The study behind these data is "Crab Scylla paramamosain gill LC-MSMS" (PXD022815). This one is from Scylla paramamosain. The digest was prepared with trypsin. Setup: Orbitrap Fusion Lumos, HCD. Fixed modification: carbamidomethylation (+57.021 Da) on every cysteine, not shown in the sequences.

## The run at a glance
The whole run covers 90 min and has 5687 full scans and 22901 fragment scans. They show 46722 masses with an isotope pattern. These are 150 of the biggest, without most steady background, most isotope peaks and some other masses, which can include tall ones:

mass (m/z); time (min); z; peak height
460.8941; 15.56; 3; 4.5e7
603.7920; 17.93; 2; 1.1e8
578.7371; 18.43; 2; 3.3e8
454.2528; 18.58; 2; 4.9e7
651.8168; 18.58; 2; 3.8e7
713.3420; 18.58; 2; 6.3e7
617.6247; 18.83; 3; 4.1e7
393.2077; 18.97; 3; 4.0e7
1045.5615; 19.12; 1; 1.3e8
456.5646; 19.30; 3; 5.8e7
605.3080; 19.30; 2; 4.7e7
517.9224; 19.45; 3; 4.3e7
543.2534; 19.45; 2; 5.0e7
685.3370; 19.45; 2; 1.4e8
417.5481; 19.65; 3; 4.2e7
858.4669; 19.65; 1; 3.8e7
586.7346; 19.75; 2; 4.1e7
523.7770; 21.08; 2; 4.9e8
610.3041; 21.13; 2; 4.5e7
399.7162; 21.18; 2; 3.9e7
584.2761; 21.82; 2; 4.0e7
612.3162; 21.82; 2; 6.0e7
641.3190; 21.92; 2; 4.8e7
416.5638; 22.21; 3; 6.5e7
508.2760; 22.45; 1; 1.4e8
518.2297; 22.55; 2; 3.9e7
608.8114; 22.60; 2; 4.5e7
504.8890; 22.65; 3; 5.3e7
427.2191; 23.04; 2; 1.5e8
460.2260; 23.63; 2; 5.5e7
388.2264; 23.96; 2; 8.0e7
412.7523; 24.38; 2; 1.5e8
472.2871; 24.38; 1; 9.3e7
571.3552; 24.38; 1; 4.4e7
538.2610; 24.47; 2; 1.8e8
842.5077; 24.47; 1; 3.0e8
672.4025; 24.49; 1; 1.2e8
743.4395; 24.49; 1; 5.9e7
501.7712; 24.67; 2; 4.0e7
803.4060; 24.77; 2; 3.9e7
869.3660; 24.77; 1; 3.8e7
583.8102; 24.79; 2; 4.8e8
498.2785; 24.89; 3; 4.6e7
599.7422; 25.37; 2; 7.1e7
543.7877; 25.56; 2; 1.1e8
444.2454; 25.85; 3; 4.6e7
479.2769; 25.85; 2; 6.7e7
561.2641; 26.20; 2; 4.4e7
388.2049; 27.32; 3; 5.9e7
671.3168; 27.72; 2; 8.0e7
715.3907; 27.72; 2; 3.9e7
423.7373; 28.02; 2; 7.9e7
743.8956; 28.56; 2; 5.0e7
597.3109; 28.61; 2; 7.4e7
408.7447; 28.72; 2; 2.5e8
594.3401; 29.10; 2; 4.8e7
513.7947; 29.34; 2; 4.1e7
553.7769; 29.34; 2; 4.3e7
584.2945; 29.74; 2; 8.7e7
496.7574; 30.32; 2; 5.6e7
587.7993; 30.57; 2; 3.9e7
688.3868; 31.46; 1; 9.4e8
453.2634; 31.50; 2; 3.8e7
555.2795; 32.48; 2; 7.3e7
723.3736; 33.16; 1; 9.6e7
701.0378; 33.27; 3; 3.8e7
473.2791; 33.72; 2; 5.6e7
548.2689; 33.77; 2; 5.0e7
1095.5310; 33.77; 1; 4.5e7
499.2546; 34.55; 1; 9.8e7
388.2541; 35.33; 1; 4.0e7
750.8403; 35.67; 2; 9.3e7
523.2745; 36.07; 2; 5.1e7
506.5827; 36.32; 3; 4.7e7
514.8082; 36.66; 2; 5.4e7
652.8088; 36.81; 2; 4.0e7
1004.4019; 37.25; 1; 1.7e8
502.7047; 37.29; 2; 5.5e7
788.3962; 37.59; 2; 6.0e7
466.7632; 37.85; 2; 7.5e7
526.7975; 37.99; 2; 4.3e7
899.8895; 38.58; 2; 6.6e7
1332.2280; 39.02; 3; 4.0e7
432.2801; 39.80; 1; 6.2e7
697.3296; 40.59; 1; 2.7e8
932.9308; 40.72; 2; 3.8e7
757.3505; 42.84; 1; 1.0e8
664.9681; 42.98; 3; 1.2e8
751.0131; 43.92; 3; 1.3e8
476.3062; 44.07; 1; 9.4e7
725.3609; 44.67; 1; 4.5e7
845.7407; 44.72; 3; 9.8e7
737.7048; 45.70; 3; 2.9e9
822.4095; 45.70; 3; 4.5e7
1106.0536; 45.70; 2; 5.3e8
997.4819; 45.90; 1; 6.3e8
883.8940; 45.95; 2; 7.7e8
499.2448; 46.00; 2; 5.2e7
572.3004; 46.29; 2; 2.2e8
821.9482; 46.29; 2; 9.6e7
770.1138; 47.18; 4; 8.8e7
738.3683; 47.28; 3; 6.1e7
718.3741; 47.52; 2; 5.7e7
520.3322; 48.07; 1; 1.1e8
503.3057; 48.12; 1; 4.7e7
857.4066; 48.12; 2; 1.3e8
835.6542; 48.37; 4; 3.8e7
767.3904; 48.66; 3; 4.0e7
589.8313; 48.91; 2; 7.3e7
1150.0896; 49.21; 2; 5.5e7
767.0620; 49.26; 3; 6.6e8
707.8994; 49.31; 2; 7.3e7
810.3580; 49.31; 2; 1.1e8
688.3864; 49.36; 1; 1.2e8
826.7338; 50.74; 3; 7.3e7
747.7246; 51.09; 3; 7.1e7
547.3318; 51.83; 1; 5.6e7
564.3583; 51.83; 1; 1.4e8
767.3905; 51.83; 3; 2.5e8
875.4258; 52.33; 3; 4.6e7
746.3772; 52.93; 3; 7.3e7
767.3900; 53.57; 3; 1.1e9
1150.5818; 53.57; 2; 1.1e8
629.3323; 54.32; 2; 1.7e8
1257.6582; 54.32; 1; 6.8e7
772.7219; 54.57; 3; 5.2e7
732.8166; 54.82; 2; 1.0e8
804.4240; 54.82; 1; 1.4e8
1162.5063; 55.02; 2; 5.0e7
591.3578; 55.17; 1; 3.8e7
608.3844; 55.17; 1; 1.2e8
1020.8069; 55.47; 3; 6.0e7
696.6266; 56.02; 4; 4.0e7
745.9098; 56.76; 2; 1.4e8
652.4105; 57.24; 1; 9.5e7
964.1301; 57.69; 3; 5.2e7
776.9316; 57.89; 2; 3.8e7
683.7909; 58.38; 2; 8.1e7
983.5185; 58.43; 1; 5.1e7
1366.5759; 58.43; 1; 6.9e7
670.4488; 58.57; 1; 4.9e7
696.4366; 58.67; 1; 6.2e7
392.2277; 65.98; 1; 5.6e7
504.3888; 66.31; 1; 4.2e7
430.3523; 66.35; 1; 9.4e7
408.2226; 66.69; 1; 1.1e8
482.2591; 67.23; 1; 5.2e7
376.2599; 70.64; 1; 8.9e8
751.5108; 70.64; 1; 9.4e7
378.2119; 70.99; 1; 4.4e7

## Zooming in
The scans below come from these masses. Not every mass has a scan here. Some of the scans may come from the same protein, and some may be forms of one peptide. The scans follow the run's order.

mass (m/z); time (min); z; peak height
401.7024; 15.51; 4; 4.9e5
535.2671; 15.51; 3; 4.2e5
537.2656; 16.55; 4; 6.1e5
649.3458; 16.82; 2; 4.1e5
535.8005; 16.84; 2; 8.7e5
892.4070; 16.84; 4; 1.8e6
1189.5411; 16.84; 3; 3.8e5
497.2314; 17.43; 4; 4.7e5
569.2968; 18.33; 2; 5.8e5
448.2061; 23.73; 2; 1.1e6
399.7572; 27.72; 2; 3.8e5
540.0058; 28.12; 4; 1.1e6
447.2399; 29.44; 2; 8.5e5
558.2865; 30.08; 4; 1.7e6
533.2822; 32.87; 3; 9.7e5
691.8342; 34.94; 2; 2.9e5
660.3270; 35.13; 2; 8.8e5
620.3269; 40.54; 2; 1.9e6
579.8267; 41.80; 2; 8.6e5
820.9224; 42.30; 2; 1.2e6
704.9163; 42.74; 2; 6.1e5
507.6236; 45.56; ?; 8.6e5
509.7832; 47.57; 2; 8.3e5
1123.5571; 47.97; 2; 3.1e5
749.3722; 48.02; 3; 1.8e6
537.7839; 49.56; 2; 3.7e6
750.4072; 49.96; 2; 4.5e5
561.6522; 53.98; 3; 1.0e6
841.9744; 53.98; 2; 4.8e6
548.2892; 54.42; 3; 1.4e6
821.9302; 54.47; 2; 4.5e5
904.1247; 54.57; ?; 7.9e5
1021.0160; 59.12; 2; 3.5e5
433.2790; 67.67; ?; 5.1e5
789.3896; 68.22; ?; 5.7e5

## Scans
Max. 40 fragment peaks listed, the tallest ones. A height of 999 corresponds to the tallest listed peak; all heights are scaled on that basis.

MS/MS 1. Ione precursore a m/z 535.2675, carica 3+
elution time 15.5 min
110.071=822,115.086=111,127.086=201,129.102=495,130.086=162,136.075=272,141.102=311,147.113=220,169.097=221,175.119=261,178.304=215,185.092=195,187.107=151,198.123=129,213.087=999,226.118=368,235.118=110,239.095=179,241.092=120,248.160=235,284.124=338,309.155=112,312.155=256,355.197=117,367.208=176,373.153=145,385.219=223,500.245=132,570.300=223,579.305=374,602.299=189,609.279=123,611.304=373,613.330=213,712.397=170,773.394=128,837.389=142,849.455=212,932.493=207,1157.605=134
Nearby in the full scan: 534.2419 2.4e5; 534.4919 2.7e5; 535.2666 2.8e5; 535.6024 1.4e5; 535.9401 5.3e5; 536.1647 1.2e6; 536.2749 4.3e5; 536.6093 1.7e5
Peak annotations: 110.071 (imm(H)), 129.102 (y1-H2O), 130.086 (y1-NH3), 141.102 (a2), 147.113 (y1), 169.097 (b2), 185.092 (int. PD-CO), 198.123 (int. PQ-CO), 213.087 (int. PD), 226.118 (int. PQ), 248.160 (y2), 284.124 (b3), 312.155 (int. PDV), 367.208 (y3-H2O), 373.153 (int. PQM[Oxidation]), 385.219 (y3), 500.245 (y4), 579.305 (y10-CH4SO²⁺), 602.299 (y10-H2O²⁺), 609.279 (int. PQM[Oxidation]HV), 611.304 (y10²⁺), 613.330 (y5), 712.397 (y6), 849.455 (y7), 932.493 (y8-CH4SO), 1157.605 (y10-CH4SO)
ID: APDVPQM[Oxidation]HVIDHTK
Confidence: high, 99%
Next best: -

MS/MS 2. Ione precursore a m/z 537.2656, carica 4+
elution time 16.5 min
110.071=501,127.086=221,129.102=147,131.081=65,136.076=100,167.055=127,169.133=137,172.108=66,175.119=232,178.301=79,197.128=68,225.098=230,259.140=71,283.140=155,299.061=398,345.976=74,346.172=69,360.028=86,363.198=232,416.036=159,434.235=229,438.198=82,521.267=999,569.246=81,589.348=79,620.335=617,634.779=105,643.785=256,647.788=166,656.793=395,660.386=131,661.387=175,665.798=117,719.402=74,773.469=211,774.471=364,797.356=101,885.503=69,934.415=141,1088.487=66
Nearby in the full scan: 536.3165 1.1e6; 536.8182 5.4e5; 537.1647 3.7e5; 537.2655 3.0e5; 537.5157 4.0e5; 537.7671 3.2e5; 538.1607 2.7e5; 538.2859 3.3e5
Peak annotations: 110.071 (imm(H)), 169.133 (int. PV-CO), 175.119 (y1), 197.128 (int. PV), 225.098 (b2), 259.140 (y2-NH3), 346.172 (y3-NH3), 363.198 (y3), 434.235 (y4), 521.267 (y5), 569.246 (b5), 620.335 (y6), 656.793 (b12-H2O²⁺), 665.798 (b12²⁺), 719.402 (y7), 797.356 (b7), 934.415 (b8)
ID: HSTGWVEHHTGTPVVSASTR
Confidence: high, 99%
Next best: -

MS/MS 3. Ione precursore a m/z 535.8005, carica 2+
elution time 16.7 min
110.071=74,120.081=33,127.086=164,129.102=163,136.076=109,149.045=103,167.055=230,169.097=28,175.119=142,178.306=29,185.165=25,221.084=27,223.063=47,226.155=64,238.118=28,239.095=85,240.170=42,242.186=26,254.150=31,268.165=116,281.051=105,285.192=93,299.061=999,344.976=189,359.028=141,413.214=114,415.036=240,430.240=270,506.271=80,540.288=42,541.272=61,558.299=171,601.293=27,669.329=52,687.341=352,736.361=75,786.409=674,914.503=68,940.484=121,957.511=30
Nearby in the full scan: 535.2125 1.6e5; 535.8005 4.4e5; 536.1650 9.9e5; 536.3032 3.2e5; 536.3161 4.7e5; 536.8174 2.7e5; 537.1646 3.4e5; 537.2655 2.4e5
Peak annotations: 169.097 (int. PA), 175.119 (y1), 268.165 (b2-NH3), 285.192 (b2), 413.214 (y4-NH3), 430.240 (y4), 540.288 (y5-H2O), 541.272 (y5-NH3), 558.299 (y5), 669.329 (y6-H2O), 687.341 (y6), 786.409 (y7), 940.484 (y8-NH3), 957.511 (y8)
ID: IK[Carbamyl]VEQPASR
Confidence: fairly high, 85%
Next best: [Carbamyl]-IKVEQPASR [very low, 5%]

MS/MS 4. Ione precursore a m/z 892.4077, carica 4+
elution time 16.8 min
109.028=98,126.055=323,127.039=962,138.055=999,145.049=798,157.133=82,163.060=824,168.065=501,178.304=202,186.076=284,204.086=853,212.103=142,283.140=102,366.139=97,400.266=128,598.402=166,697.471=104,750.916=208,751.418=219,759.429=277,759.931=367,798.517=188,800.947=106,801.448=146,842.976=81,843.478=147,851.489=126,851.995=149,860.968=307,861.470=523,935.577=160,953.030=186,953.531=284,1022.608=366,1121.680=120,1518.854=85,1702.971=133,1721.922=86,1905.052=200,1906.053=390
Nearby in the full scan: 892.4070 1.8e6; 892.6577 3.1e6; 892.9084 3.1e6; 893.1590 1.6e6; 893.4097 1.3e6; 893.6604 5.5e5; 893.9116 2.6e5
Peak annotations: 138.055 (HexNAc fragment oxonium), 157.133 (a2), 168.065 (HexNAc-2H2O oxonium), 186.076 (HexNAc-H2O oxonium), 204.086 (HexNAc oxonium), 212.103 (int. PN), 283.140 (int. APN), 366.139 (HexHexNAc oxonium), 400.266 (y3), 598.402 (y5), 697.471 (y6), 750.916 (y14-NH3²⁺), 751.418 (y14-NH3²⁺ iso1), 759.429 (y14²⁺), 759.931 (y14²⁺ iso1), 798.517 (y7), 851.489 (Y0²⁺), 851.995 (Y0²⁺ iso1), 935.577 (y8), 953.030 (Y1²⁺), 953.531 (Y1²⁺ iso1), 1022.608 (y9), 1121.680 (y10), 1905.052 (Y1), 1906.053 (Y1 iso1)
ID: IAPNAN[Glycan:HexNAc2Hex9]VSHTVVVRPK
Confidence: fairly high, 90%
Next best: -

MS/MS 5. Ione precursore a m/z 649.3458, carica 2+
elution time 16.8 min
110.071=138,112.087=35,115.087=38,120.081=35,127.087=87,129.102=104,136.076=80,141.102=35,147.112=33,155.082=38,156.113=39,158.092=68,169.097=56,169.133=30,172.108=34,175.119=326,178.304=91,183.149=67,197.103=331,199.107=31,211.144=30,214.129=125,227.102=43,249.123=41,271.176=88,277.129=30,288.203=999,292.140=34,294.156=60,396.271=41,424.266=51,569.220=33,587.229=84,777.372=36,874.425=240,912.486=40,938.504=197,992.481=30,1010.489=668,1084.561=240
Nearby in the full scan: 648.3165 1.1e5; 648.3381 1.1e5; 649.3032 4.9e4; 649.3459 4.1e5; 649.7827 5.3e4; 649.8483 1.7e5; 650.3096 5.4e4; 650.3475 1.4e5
Peak annotations: 112.087 (imm(R-NH3)), 158.092 (y1-NH3), 175.119 (y1), 183.149 (int. PL-CO), 197.103 (b2-NH3), 199.107 (int. PE-CO), 211.144 (int. PL), 214.129 (b2), 227.102 (int. PE), 271.176 (y2-NH3), 288.203 (y2), 294.156 (b3-NH3), 396.271 (a4), 424.266 (b4), 587.229 (int. PEGSTD), 777.372 (y7), 874.425 (y8), 992.481 (b10-H2O), 1010.489 (b10), 1084.561 (y10)
ID: GRPLPEGSTDIR
Confidence: fairly high, 90%
Next best: -

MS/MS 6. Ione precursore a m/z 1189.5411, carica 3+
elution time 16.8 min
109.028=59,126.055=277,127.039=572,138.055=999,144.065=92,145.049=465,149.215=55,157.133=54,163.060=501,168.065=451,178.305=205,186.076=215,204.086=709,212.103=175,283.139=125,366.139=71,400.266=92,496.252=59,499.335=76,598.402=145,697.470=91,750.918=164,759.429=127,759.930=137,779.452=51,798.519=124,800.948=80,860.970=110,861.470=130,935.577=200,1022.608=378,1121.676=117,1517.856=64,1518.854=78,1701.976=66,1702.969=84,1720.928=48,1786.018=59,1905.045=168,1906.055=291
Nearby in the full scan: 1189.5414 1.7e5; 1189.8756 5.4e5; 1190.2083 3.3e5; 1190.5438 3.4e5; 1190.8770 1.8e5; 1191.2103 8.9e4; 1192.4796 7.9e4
Peak annotations: 138.055 (HexNAc fragment oxonium), 144.065 (HexNAc fragment oxonium), 157.133 (a2), 168.065 (HexNAc-2H2O oxonium), 186.076 (HexNAc-H2O oxonium), 204.086 (HexNAc oxonium), 212.103 (int. PN), 283.139 (int. APN), 366.139 (HexHexNAc oxonium), 400.266 (y3), 496.252 (int. PNANV), 499.335 (y4), 598.402 (y5), 697.470 (y6), 750.918 (y14-NH3²⁺), 759.429 (y14²⁺), 759.930 (y14²⁺ iso1), 798.519 (y7), 935.577 (y8), 1022.608 (y9), 1121.676 (y10), 1517.856 (y14), 1518.854 (y14 iso1), 1701.976 (Y0), 1702.969 (Y0 iso1), 1905.045 (Y1), 1906.055 (Y1 iso1)
ID: IAPNAN[Glycan:HexNAc2Hex9]VSHTVVVRPK
Confidence: fairly high, 90%
Next best: -

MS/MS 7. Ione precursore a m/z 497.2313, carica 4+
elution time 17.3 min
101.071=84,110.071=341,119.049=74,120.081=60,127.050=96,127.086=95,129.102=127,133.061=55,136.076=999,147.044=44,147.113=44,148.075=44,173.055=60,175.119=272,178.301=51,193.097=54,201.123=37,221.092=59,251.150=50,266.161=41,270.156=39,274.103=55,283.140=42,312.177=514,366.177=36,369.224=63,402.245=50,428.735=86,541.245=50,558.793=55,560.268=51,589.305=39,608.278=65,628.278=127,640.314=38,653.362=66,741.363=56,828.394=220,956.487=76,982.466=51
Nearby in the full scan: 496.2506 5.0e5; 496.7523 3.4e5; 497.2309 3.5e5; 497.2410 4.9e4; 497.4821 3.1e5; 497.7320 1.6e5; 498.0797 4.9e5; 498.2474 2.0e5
Peak annotations: 101.071 (imm(Q)), 110.071 (imm(H)), 136.076 (imm(Y)), 173.055 (int. GD), 175.119 (y1), 193.097 (a2), 201.123 (int. SL), 221.092 (b2), 251.150 (int. IH), 274.103 (int. SAD), 312.177 (y2), 366.177 (int. DIH), 541.245 (y4), 560.268 (y9-NH3²⁺), 628.278 (y5), 741.363 (y6), 828.394 (y7), 982.466 (y8-NH3)
ID: YGDQSADIHK[Carbamyl]SLSNDHR
Confidence: very low, 30%
Next best: [Carbamyl]-YGDQSADIHKSLSNDHR [very low, 5%]

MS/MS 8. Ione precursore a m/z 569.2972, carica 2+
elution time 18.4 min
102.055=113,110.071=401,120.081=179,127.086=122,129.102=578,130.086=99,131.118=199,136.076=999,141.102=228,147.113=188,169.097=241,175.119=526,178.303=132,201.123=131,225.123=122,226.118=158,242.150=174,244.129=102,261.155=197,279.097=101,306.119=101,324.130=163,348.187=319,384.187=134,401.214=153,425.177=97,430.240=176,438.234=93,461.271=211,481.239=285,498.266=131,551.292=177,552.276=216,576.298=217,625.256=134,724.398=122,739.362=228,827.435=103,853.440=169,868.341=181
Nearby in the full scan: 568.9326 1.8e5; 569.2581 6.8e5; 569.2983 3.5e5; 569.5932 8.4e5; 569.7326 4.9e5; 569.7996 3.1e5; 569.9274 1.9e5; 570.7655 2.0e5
Peak annotations: 102.055 (imm(E)), 120.081 (imm(F)), 129.102 (a1), 130.086 (y1-NH3), 147.113 (y1), 724.398 (y7), 853.440 (y8)
ID: [Carbamyl]-LQETGFGSKK
Confidence: very low, 30%
Next best: FMRDVGGLNK at M+1 [very low, 10%]

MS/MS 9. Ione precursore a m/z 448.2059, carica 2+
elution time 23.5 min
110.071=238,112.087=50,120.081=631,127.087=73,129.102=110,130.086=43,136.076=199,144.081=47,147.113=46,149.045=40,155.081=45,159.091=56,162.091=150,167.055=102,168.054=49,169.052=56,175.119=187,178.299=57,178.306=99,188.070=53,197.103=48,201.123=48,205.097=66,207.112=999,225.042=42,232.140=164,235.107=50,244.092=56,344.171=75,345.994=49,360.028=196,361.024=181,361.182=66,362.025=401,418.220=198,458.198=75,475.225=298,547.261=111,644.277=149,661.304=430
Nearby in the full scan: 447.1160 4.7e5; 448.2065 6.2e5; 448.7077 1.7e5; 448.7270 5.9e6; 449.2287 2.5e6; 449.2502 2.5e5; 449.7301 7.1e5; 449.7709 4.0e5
Peak annotations: nothing assigned
ID: not identified

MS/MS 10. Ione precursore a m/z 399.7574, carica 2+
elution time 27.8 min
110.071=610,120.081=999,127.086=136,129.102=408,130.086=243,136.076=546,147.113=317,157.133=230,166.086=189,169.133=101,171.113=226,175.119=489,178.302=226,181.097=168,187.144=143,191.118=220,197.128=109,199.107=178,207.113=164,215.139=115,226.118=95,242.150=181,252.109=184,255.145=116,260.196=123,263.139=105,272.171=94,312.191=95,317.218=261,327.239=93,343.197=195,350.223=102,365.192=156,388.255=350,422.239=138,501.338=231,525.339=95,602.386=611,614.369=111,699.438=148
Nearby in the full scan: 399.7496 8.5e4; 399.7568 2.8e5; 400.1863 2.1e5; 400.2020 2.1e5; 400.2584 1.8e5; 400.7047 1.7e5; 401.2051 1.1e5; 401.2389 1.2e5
Peak annotations: 129.102 (y1-H2O), 130.086 (y1-NH3), 147.113 (y1), 169.133 (a2), 197.128 (b2), 242.150 (int. LAG), 260.196 (y2), 312.191 (int. PTL), 317.218 (y3), 343.197 (int. TLAG), 350.223 (y7²⁺), 388.255 (y4), 501.338 (y5), 602.386 (y6), 699.438 (y7)
ID: VPTLAGIK
Confidence: high, 99%
Next best: -

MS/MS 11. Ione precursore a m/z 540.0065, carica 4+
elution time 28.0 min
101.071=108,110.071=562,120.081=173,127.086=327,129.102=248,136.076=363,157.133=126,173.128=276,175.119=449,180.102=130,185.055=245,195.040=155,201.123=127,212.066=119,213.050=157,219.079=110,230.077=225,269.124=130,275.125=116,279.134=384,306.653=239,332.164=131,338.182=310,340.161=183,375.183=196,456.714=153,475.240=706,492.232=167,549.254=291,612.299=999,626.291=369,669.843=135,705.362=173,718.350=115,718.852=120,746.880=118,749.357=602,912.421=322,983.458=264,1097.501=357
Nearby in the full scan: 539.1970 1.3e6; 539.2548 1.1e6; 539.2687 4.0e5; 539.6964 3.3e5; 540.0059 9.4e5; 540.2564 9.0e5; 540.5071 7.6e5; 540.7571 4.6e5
Peak annotations: nothing assigned
ID: not identified

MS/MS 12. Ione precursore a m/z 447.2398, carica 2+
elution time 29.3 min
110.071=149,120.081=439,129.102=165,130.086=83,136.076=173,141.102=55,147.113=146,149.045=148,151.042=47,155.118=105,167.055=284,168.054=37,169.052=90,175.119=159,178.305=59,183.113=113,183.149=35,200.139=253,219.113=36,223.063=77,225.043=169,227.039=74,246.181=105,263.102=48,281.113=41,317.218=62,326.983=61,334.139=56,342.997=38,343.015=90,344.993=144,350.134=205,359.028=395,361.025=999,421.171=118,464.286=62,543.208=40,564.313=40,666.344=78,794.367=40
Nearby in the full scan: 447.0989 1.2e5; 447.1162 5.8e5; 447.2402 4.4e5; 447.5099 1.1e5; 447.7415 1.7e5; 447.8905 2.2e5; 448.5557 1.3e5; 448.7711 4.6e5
Peak annotations: 120.081 (imm(F)), 129.102 (y1-H2O), 130.086 (y1-NH3), 147.113 (y1), 200.139 (a2), 246.181 (y2), 317.218 (y3), 334.139 (int. DFA), 350.134 (int. SDF), 421.171 (int. SDFA), 464.286 (y4), 666.344 (y6)
ID: NLSDFAVK
Confidence: high, 99%
Next best: -

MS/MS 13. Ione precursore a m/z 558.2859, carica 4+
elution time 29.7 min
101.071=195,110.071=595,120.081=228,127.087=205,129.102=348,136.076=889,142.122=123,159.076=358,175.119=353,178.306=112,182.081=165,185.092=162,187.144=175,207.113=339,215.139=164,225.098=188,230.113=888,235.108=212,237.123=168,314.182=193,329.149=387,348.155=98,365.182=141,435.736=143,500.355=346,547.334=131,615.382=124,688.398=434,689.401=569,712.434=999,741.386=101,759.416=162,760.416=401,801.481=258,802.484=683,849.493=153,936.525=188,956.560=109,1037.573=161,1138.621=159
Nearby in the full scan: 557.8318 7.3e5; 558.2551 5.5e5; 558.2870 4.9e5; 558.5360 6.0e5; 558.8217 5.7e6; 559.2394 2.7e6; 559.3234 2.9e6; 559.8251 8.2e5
Peak annotations: 101.071 (imm(Q)), 110.071 (imm(H)), 120.081 (imm(F)), 136.076 (imm(Y)), 175.119 (y1), 187.144 (a2), 215.139 (b2), 500.355 (y4), 615.382 (y5), 712.434 (y6), 741.386 (y14²⁺), 849.493 (y7), 936.525 (y8), 1037.573 (y9), 1138.621 (y10)
ID: ITYSHFGASQTTSHPDVIIR
Confidence: high, 99%
Next best: -

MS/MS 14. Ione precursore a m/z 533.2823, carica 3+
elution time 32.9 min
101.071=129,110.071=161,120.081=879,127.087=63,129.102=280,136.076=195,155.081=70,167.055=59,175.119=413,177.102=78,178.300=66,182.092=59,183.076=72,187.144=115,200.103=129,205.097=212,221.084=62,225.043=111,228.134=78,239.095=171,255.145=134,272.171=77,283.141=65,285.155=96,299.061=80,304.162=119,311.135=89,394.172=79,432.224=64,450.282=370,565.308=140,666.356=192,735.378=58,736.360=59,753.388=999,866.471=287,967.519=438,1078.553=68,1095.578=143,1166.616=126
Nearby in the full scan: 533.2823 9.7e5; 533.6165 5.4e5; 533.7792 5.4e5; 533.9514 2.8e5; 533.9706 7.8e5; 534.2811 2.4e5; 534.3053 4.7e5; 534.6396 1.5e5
Peak annotations: 101.071 (imm(Q)), 120.081 (imm(F)), 175.119 (y1), 177.102 (a2), 200.103 (int. QA), 205.097 (b2), 228.134 (int. VQ), 285.155 (int. GVQ), 304.162 (b3), 432.224 (b4), 450.282 (y3), 565.308 (y4), 666.356 (y5), 735.378 (y6-H2O), 736.360 (y6-NH3), 753.388 (y6), 866.471 (y7), 967.519 (y8), 1078.553 (y9-NH3), 1095.578 (y9), 1166.616 (y10)
ID: FGVQAQTISTDFKR
Confidence: high, 99%
Next best: -

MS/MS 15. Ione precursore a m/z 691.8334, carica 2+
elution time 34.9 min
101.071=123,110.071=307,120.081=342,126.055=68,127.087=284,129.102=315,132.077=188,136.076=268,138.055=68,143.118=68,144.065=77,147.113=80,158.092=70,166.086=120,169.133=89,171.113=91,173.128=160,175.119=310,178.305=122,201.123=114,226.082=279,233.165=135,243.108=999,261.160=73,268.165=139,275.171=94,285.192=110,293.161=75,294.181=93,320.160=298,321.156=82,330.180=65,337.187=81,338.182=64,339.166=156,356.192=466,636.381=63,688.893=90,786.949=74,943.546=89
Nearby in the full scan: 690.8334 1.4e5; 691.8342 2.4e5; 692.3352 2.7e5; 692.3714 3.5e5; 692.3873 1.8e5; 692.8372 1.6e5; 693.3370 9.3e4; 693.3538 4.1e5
Peak annotations: 120.081 (imm(F)), 129.102 (y1-H2O), 147.113 (y1), 201.123 (y2-NH3), 233.165 (a2), 261.160 (b2), 275.171 (y3), 330.180 (b3-H2O)
ID: IFSLM[Oxidation]AAGDADGAK
Confidence: low, 60%
Next best: -

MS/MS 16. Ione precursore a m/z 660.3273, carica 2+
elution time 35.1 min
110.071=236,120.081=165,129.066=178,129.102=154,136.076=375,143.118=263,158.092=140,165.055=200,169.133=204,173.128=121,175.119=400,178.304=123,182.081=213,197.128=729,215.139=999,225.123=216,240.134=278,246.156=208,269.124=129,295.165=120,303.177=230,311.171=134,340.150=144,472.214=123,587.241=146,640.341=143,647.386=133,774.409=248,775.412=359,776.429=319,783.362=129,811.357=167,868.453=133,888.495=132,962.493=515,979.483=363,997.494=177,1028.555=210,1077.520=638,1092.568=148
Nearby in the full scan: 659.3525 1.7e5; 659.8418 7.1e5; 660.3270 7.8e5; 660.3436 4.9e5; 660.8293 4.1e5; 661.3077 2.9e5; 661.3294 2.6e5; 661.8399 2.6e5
Peak annotations: 136.076 (imm(Y)), 182.081 (y1), 215.139 (a2), 225.123 (b2-H2O), 295.165 (y2), 340.150 (b3-H2O), 472.214 (int. GEER), 647.386 (y5), 776.429 (y6), 811.357 (b7-H2O), 962.493 (y8), 1077.520 (y9)
ID: EIDGEERPVLY
Confidence: high, 99%
Next best: -

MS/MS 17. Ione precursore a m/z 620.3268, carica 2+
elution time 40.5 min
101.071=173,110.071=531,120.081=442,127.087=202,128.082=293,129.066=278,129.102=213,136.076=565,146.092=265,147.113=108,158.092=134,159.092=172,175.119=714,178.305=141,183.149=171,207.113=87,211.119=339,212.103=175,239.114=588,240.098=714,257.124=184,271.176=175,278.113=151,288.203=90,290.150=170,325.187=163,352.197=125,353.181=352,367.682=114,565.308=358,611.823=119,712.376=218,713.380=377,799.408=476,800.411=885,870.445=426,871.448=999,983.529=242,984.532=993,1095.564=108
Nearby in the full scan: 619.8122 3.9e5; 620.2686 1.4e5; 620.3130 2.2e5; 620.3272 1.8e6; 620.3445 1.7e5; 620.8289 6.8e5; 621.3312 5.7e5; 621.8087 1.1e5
Peak annotations: 101.071 (a1), 120.081 (imm(F)), 136.076 (imm(Y)), 158.092 (y1-NH3), 175.119 (y1), 239.114 (b2-H2O), 240.098 (b2-NH3), 257.124 (b2), 271.176 (y2-NH3), 278.113 (int. GGY), 288.203 (y2), 352.197 (b3-H2O), 353.181 (b3-NH3), 565.308 (y5), 712.376 (y6), 799.408 (y7), 870.445 (y8), 983.529 (y9)
ID: QQLASFGGYLR
Confidence: high, 99%
Next best: -

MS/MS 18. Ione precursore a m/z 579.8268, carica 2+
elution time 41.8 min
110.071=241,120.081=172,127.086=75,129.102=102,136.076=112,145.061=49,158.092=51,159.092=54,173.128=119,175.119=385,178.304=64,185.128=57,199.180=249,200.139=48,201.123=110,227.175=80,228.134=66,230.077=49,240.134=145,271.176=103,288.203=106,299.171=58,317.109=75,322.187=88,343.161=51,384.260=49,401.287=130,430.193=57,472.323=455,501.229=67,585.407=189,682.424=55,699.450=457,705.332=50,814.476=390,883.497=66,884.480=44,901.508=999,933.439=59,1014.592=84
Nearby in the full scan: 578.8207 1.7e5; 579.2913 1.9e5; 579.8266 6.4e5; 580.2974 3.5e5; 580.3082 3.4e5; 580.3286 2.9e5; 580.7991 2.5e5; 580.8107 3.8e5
Peak annotations: 145.061 (b2), 158.092 (y1-NH3), 173.128 (int. SL-CO), 175.119 (y1), 185.128 (int. IA), 199.180 (int. LI-CO), 200.139 (int. NI-CO), 201.123 (int. SL), 227.175 (int. LI), 228.134 (int. NI), 230.077 (int. DN), 240.134 (b3-H2O), 271.176 (y2-NH3), 288.203 (y2), 299.171 (int. NIA), 317.109 (int. SDN), 343.161 (int. DNI), 384.260 (y3-NH3), 401.287 (y3), 430.193 (int. LSDN), 472.323 (y4), 585.407 (y5), 682.424 (y6-NH3), 699.450 (y6), 814.476 (y7), 883.497 (y8-H2O), 884.480 (y8-NH3), 901.508 (y8), 1014.592 (y9)
ID: GSLSDNIALIR
Confidence: high, 99%
Next best: -

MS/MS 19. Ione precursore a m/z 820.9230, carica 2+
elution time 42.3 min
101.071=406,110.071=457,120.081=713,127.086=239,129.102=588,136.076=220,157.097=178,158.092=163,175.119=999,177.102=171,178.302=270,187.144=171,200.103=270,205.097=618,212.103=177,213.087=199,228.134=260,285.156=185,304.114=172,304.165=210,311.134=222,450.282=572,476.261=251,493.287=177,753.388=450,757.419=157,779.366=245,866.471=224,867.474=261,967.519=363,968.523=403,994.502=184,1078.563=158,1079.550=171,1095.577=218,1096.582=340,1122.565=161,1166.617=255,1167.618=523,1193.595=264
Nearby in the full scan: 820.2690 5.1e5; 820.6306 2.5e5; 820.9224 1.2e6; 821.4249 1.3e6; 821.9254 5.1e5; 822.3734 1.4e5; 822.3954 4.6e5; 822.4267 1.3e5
Peak annotations: nothing assigned
ID: unknown

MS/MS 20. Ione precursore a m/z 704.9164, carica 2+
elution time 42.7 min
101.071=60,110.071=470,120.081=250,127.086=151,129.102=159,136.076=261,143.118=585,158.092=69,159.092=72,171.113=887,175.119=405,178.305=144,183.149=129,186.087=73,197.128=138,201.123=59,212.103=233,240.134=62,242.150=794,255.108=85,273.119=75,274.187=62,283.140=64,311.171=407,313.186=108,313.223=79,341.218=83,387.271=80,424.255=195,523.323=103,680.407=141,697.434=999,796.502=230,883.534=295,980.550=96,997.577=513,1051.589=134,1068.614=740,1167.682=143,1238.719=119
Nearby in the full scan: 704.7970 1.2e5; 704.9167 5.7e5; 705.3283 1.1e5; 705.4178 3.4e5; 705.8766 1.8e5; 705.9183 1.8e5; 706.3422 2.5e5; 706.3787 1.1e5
Peak annotations: 143.118 (a2), 158.092 (y1-NH3), 171.113 (b2), 175.119 (y1), 186.087 (int. AN), 197.128 (int. VP), 212.103 (int. PN), 242.150 (b3), 255.108 (int. ANS-H2O), 273.119 (int. ANS), 274.187 (y2), 311.171 (int. VPN), 313.223 (a4), 341.218 (b4), 387.271 (y3), 424.255 (int. PNVL), 523.323 (int. PNVLV), 680.407 (y6-NH3), 697.434 (y6), 796.502 (y7), 883.534 (y8), 980.550 (y9-NH3), 997.577 (y9), 1051.589 (y10-NH3), 1068.614 (y10), 1167.682 (y11), 1238.719 (y12)
ID: AVAVANSVPNVLVR
Confidence: high, 99%
Next best: -

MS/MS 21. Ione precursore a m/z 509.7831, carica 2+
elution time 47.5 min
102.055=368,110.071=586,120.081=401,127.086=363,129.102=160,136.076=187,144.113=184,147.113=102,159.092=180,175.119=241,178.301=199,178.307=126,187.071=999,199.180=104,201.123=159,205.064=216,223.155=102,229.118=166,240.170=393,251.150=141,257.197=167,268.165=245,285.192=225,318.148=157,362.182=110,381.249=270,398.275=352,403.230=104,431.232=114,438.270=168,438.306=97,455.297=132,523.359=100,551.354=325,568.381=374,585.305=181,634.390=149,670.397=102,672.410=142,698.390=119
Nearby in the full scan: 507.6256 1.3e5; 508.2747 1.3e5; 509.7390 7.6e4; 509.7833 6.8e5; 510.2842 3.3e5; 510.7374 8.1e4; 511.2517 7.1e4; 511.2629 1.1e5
Peak annotations: 102.055 (imm(E)), 144.113 (a1), 187.071 (y2-H2O), 257.197 (a2), 268.165 (b2-NH3), 285.192 (b2), 318.148 (int. IGM[Oxidation]), 381.249 (b3-NH3), 398.275 (b3), 431.232 (int. LIGM[Oxidation]), 551.354 (b5-NH3), 568.381 (b5), 698.390 (b6-NH3)
ID: K[Carbamyl]LLIGM[Oxidation]VEG
Confidence: very low, 35%
Next best: -

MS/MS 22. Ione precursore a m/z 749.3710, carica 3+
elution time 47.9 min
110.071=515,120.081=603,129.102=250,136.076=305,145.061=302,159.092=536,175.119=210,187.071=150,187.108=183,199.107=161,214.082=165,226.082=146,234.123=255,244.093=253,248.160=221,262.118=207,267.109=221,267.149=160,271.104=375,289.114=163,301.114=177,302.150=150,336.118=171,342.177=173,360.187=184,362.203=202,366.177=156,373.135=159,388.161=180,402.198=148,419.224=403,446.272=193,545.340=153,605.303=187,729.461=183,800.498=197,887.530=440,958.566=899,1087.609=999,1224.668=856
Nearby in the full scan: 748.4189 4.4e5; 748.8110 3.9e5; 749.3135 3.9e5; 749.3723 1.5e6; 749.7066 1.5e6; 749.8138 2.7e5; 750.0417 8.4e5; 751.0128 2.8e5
Peak annotations: 110.071 (imm(H)), 136.076 (imm(Y)), 145.061 (b2), 175.119 (y1), 214.082 (b3-H2O), 244.093 (int. DGA), 267.109 (int. HE), 271.104 (b4-H2O), 289.114 (b4), 336.118 (int. YDG), 366.177 (int. EVH), 373.135 (int. DGAE), 446.272 (y4), 545.340 (y5), 729.461 (y7), 800.498 (y8), 887.530 (y9), 958.566 (y10), 1087.609 (y11), 1224.668 (y12)
ID: SGSGVYDGAEVHEASAALVGLTR
Confidence: high, 99%
Next best: -

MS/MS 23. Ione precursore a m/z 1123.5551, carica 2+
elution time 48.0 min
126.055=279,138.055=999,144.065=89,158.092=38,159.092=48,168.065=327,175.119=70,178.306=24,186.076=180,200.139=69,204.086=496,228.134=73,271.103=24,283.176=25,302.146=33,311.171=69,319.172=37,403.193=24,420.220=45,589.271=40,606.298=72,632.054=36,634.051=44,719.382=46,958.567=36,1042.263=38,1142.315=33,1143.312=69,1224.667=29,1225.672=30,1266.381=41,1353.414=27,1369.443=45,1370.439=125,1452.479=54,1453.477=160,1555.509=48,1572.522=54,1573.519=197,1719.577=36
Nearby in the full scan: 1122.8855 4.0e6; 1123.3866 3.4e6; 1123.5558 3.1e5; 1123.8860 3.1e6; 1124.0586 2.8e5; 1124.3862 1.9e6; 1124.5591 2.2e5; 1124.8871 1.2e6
The same neutral mass as scan 22, in a different charge state and at about the same time. Shared peaks include that scan's y1, y10 and y12.
Peak annotations: 158.092 (y1-NH3), 175.119 (y1), 271.103 (b4-H2O), 958.567 (y10), 1224.667 (y12), 1225.672 (y12 iso1)
ID: SGSGVYDGAEVHEASAALVGLTR
Confidence: low, 60%
Next best: -

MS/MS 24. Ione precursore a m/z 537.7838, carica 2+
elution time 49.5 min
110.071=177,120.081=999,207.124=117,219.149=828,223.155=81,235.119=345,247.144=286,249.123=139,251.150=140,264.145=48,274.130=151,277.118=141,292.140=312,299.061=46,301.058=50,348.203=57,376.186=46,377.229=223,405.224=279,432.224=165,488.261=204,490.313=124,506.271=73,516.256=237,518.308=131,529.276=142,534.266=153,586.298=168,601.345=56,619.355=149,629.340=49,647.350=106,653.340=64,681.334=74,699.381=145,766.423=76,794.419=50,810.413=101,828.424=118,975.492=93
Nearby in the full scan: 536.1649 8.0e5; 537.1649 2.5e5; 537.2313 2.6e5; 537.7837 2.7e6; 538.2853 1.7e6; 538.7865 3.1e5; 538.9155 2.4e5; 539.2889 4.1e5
Peak annotations: 110.071 (imm(H)), 120.081 (imm(F)), 207.124 (int. PH-CO), 219.149 (a2), 223.155 (int. HL-CO), 235.119 (int. PH), 247.144 (b2), 249.123 (int. FE-CO), 251.150 (int. HL), 277.118 (int. FE), 292.140 (int. GPH), 348.203 (int. PHL), 376.186 (b3), 405.224 (int. LGPH), 432.224 (y3), 529.276 (y4), 586.298 (y5), 699.381 (y6), 810.413 (y7-H2O), 828.424 (y7), 975.492 (y8)
ID: VFELGPHLY
Confidence: high, 99%
Next best: -

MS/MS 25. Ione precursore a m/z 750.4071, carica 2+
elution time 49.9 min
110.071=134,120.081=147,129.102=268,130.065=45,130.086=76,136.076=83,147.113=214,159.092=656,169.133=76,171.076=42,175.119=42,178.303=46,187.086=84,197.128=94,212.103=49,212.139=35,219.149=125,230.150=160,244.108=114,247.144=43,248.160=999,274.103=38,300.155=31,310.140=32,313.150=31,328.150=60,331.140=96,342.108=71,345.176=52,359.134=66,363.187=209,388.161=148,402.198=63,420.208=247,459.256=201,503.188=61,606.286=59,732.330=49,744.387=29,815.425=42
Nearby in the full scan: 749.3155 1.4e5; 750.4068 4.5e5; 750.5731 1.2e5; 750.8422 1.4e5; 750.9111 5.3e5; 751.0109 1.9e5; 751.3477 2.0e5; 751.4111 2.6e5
Peak annotations: 120.081 (imm(F)), 129.102 (y1-H2O), 130.086 (y1-NH3), 147.113 (y1), 169.133 (int. PV-CO), 197.128 (int. PV), 212.103 (int. PN), 219.149 (a2), 230.150 (y2-H2O), 247.144 (b2), 248.160 (y2), 313.150 (int. PNT), 345.176 (y3-NH3), 459.256 (y4), 744.387 (y7), 815.425 (y8)
ID: FVEPVIAGLDPNTK
Confidence: medium, 75%
Next best: -

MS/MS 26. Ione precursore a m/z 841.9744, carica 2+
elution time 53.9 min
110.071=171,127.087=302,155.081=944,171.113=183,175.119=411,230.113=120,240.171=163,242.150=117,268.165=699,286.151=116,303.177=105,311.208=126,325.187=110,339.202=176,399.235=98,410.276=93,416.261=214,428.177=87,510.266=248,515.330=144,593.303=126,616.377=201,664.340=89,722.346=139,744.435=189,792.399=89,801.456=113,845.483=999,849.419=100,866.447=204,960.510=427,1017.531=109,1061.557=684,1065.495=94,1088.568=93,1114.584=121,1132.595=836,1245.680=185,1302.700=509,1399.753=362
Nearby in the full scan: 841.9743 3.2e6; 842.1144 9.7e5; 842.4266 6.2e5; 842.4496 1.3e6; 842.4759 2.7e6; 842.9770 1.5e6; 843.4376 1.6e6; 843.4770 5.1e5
Peak annotations: 127.087 (int. PG-CO), 155.081 (int. PG), 171.113 (b2), 175.119 (y1), 230.113 (int. TQ), 242.150 (int. LQ), 268.165 (int. GLP), 286.151 (y2-NH3), 303.177 (y2), 325.187 (int. GLPG), 339.202 (int. PGLA), 399.235 (y3-NH3), 416.261 (y3), 515.330 (y4), 616.377 (y5), 744.435 (y6), 845.483 (y7), 960.510 (y8), 1061.557 (y9), 1114.584 (y10-H2O), 1132.595 (y10), 1245.680 (y11), 1302.700 (y12), 1399.753 (y13)
ID: IGLPGLATDTQTVLQR
Confidence: high, 99%
Next best: -

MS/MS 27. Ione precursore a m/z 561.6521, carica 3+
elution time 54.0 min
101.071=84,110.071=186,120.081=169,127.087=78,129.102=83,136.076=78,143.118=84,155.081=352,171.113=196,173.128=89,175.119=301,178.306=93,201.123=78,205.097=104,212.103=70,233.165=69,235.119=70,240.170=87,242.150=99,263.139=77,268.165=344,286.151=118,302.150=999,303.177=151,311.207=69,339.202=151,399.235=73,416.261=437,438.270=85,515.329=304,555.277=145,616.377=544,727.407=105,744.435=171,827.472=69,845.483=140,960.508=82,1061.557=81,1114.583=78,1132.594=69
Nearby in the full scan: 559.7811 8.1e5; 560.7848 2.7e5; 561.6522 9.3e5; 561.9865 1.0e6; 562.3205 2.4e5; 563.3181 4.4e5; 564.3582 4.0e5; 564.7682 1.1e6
Same neutral mass as scan 26, in a different charge state and at about the same time. The peaks in common include scan 26's y3, y4, y5, y6, y7, y8, y9 and y10.
Peak annotations: 101.071 (imm(Q)), 127.087 (int. PG-CO), 143.118 (a2), 155.081 (int. PG), 171.113 (b2), 173.128 (int. TV-CO), 175.119 (y1), 201.123 (int. TV), 242.150 (int. LQ), 268.165 (int. GLP), 286.151 (y2-NH3), 303.177 (y2), 339.202 (int. PGLA), 399.235 (y3-NH3), 416.261 (y3), 438.270 (b5), 515.329 (y4), 555.277 (int. PGLATD), 616.377 (y5), 727.407 (y6-NH3), 744.435 (y6), 827.472 (y7-H2O), 845.483 (y7), 960.508 (y8), 1061.557 (y9), 1114.583 (y10-H2O), 1132.594 (y10)
ID: IGLPGLATDTQTVLQR
Confidence: high, 99%
Next best: -

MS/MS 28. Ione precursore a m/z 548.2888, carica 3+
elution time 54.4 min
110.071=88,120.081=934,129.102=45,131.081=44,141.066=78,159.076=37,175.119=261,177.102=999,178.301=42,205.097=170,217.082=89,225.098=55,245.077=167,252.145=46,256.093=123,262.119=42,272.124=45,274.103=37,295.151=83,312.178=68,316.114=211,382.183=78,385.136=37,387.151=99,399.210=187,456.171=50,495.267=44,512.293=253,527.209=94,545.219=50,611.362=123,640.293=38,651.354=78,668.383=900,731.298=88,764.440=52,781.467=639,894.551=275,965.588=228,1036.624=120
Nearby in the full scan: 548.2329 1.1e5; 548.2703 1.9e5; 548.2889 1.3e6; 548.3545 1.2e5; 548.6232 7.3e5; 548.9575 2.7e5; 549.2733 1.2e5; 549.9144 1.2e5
Peak annotations: 110.071 (imm(H)), 120.081 (imm(F)), 131.081 (int. GT-CO), 141.066 (int. GT-H2O), 159.076 (int. GT), 175.119 (y1), 177.102 (a2), 205.097 (b2), 217.082 (int. TD), 225.098 (int. SH), 245.077 (int. DE), 256.093 (int. GTD-H2O), 262.119 (b3), 272.124 (int. EAA), 274.103 (int. GTD), 295.151 (y2-NH3), 312.178 (y2), 316.114 (int. DEA), 382.183 (y3-NH3), 387.151 (int. DEAA), 399.210 (y3), 495.267 (y4-NH3), 512.293 (y4), 611.362 (y5), 651.354 (y6-NH3), 668.383 (y6), 731.298 (b8-H2O), 764.440 (y7-NH3), 781.467 (y7), 894.551 (y8), 965.588 (y9), 1036.624 (y10)
ID: GFGTDEAAIIGVLSHR
Confidence: high, 99%
Next best: -

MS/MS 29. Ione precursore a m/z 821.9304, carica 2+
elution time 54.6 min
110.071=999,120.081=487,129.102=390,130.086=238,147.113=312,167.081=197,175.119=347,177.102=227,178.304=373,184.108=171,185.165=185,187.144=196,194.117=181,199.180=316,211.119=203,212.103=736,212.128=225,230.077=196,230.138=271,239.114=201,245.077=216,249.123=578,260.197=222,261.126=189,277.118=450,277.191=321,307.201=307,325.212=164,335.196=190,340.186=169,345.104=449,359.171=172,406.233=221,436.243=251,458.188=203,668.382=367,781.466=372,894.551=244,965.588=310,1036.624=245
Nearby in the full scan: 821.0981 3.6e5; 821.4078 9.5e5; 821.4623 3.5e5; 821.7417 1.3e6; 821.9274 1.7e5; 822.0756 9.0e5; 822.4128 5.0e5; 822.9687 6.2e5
The same neutral mass as scan 28, in a different charge state and at about the same time. The peaks in common include scan 28's y1, y6, y7, y8, y9 and y10.
Peak annotations: 110.071 (imm(H)), 120.081 (imm(F)), 175.119 (y1), 177.102 (a2), 668.382 (y6), 781.466 (y7), 894.551 (y8), 965.588 (y9), 1036.624 (y10)
ID: GFGTDEAAIIGVLSHR
Confidence: fairly high, 90%
Next best: -

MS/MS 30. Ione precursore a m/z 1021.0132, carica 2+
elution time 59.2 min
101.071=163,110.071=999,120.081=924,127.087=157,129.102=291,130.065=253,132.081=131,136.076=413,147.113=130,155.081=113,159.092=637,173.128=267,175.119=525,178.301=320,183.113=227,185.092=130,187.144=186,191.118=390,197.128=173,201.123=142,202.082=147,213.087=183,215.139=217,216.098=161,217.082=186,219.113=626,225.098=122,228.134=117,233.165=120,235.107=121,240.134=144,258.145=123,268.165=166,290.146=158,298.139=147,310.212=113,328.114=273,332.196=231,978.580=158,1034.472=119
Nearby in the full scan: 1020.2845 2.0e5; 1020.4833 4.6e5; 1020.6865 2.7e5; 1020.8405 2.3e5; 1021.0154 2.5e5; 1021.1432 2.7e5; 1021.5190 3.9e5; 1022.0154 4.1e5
Peak annotations: 120.081 (imm(F)), 175.119 (y1), 191.118 (a2), 219.113 (b2), 290.146 (y2), 332.196 (b3), 1034.472 (y9)
ID: AFIITLNSFGTELTNEDR
Confidence: fairly high, 90%
Next best: -

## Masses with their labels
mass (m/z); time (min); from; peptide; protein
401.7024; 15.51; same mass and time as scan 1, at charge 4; APDVPQM[Oxidation]HVIDHTK; Uncharacterized protein (A0AAW0UU91)
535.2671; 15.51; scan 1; APDVPQM[Oxidation]HVIDHTK; Uncharacterized protein (A0AAW0UU91)
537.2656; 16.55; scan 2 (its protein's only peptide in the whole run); HSTGWVEHHTGTPVVSASTR; Large ribosomal subunit protein uL18m (A0AAW0TJ93) (rests on one peptide)
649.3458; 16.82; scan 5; GRPLPEGSTDIR; Basement membrane-specific heparan sulfate proteoglycan core protein-like (A0AAW0UHW4)
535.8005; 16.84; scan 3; IK[Carbamyl]VEQPASR (site uncertain); Basement membrane-specific heparan sulfate proteoglycan core protein-like (A0AAW0UHW4)
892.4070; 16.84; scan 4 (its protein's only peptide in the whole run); IAPNAN[Glycan:HexNAc2Hex9]VSHTVVVRPK; Translocon-associated protein subunit beta (A0AAW0SSV8) (rests on one peptide)
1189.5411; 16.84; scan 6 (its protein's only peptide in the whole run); IAPNAN[Glycan:HexNAc2Hex9]VSHTVVVRPK; Translocon-associated protein subunit beta (A0AAW0SSV8) (rests on one peptide)
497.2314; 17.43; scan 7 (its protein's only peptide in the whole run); YGDQSADIHK[Carbamyl]SLSNDHR (only a guess); Moesin/ezrin/radixin homolog 1 (A0AAW0U9Q2), if the peptide is right (rests on one peptide)
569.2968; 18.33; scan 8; [Carbamyl]-LQETGFGSKK (only a guess); Translationally-controlled tumor protein homolog (A0AAW0U1H2), if the peptide is right
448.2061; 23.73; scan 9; unlabelled; -
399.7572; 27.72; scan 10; VPTLAGIK; N-acetylneuraminate lyase (A0AAW0SPJ7)
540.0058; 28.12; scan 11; unlabelled; -
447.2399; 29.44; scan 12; NLSDFAVK; Uncharacterized protein (A0AAW0UU91)
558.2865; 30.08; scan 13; ITYSHFGASQTTSHPDVIIR; Basement membrane-specific heparan sulfate proteoglycan core protein-like (A0AAW0UHW4)
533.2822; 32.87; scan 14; FGVQAQTISTDFKR; Proteasome subunit beta (A0AAW0TMS4)
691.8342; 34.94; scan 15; IFSLM[Oxidation]AAGDADGAK (uncertain); N-acetylneuraminate lyase (A0AAW0SPJ7), if the peptide is right
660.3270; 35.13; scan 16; EIDGEERPVLY; Translationally-controlled tumor protein homolog (A0AAW0U1H2)
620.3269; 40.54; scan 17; QQLASFGGYLR; Basement membrane-specific heparan sulfate proteoglycan core protein-like (A0AAW0UHW4)
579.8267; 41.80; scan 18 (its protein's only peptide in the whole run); GSLSDNIALIR; Peptidase S1 domain-containing protein (A0AAW0TSK9) (rests on one peptide)
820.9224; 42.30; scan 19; unlabelled; -
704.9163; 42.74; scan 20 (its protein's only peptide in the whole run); AVAVANSVPNVLVR; Uncharacterized protein (A0AAW0SUM8) (rests on one peptide)
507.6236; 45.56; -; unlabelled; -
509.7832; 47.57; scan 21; K[Carbamyl]LLIGM[Oxidation]VEG (only a guess); Annexin (A0AAW0T7Q6), if the peptide is right
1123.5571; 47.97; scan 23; SGSGVYDGAEVHEASAALVGLTR (uncertain); Uncharacterized protein (A0AAW0UU91), if the peptide is right
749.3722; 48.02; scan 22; SGSGVYDGAEVHEASAALVGLTR; Uncharacterized protein (A0AAW0UU91)
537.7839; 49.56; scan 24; VFELGPHLY; Proteasome subunit beta (A0AAW0TMS4)
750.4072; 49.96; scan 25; FVEPVIAGLDPNTK (uncertain); Proteasome subunit beta (A0AAW0TMS4), if the peptide is right
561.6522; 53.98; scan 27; IGLPGLATDTQTVLQR; Proteasome subunit beta (A0AAW0TMS4)
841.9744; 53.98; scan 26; IGLPGLATDTQTVLQR; Proteasome subunit beta (A0AAW0TMS4)
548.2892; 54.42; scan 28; GFGTDEAAIIGVLSHR; Annexin (A0AAW0T7Q6)
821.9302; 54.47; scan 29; GFGTDEAAIIGVLSHR; Annexin (A0AAW0T7Q6)
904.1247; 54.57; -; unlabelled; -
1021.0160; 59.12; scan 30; AFIITLNSFGTELTNEDR; Vacuolar ATP synthase subunit d 1-like protein (D2DSL1)
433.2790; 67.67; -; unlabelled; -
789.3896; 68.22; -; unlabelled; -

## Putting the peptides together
- Scans 1, 12 and 22: 3 peptides of Uncharacterized protein (O3P69_000074, A0AAW0UU91). These scans cover residues 33-55, 64-77 and 125-132 of its 253 residues. Scan 23 may belong here too.
- Scans 3, 5, 13 and 17: 4 peptides of Basement membrane-specific heparan sulfate proteoglycan core protein-like (O3P69_003489, A0AAW0UHW4). These scans cover residues 1676-1687, 2181-2191, 2194-2213 and 2255-2263 of its 2412 residues.
- Scans 14, 24, 26 and 27: 3 peptides of Proteasome subunit beta (O3P69_020553, A0AAW0TMS4). These scans cover residues 64-102 of its 241 residues. Scan 25 may belong here too.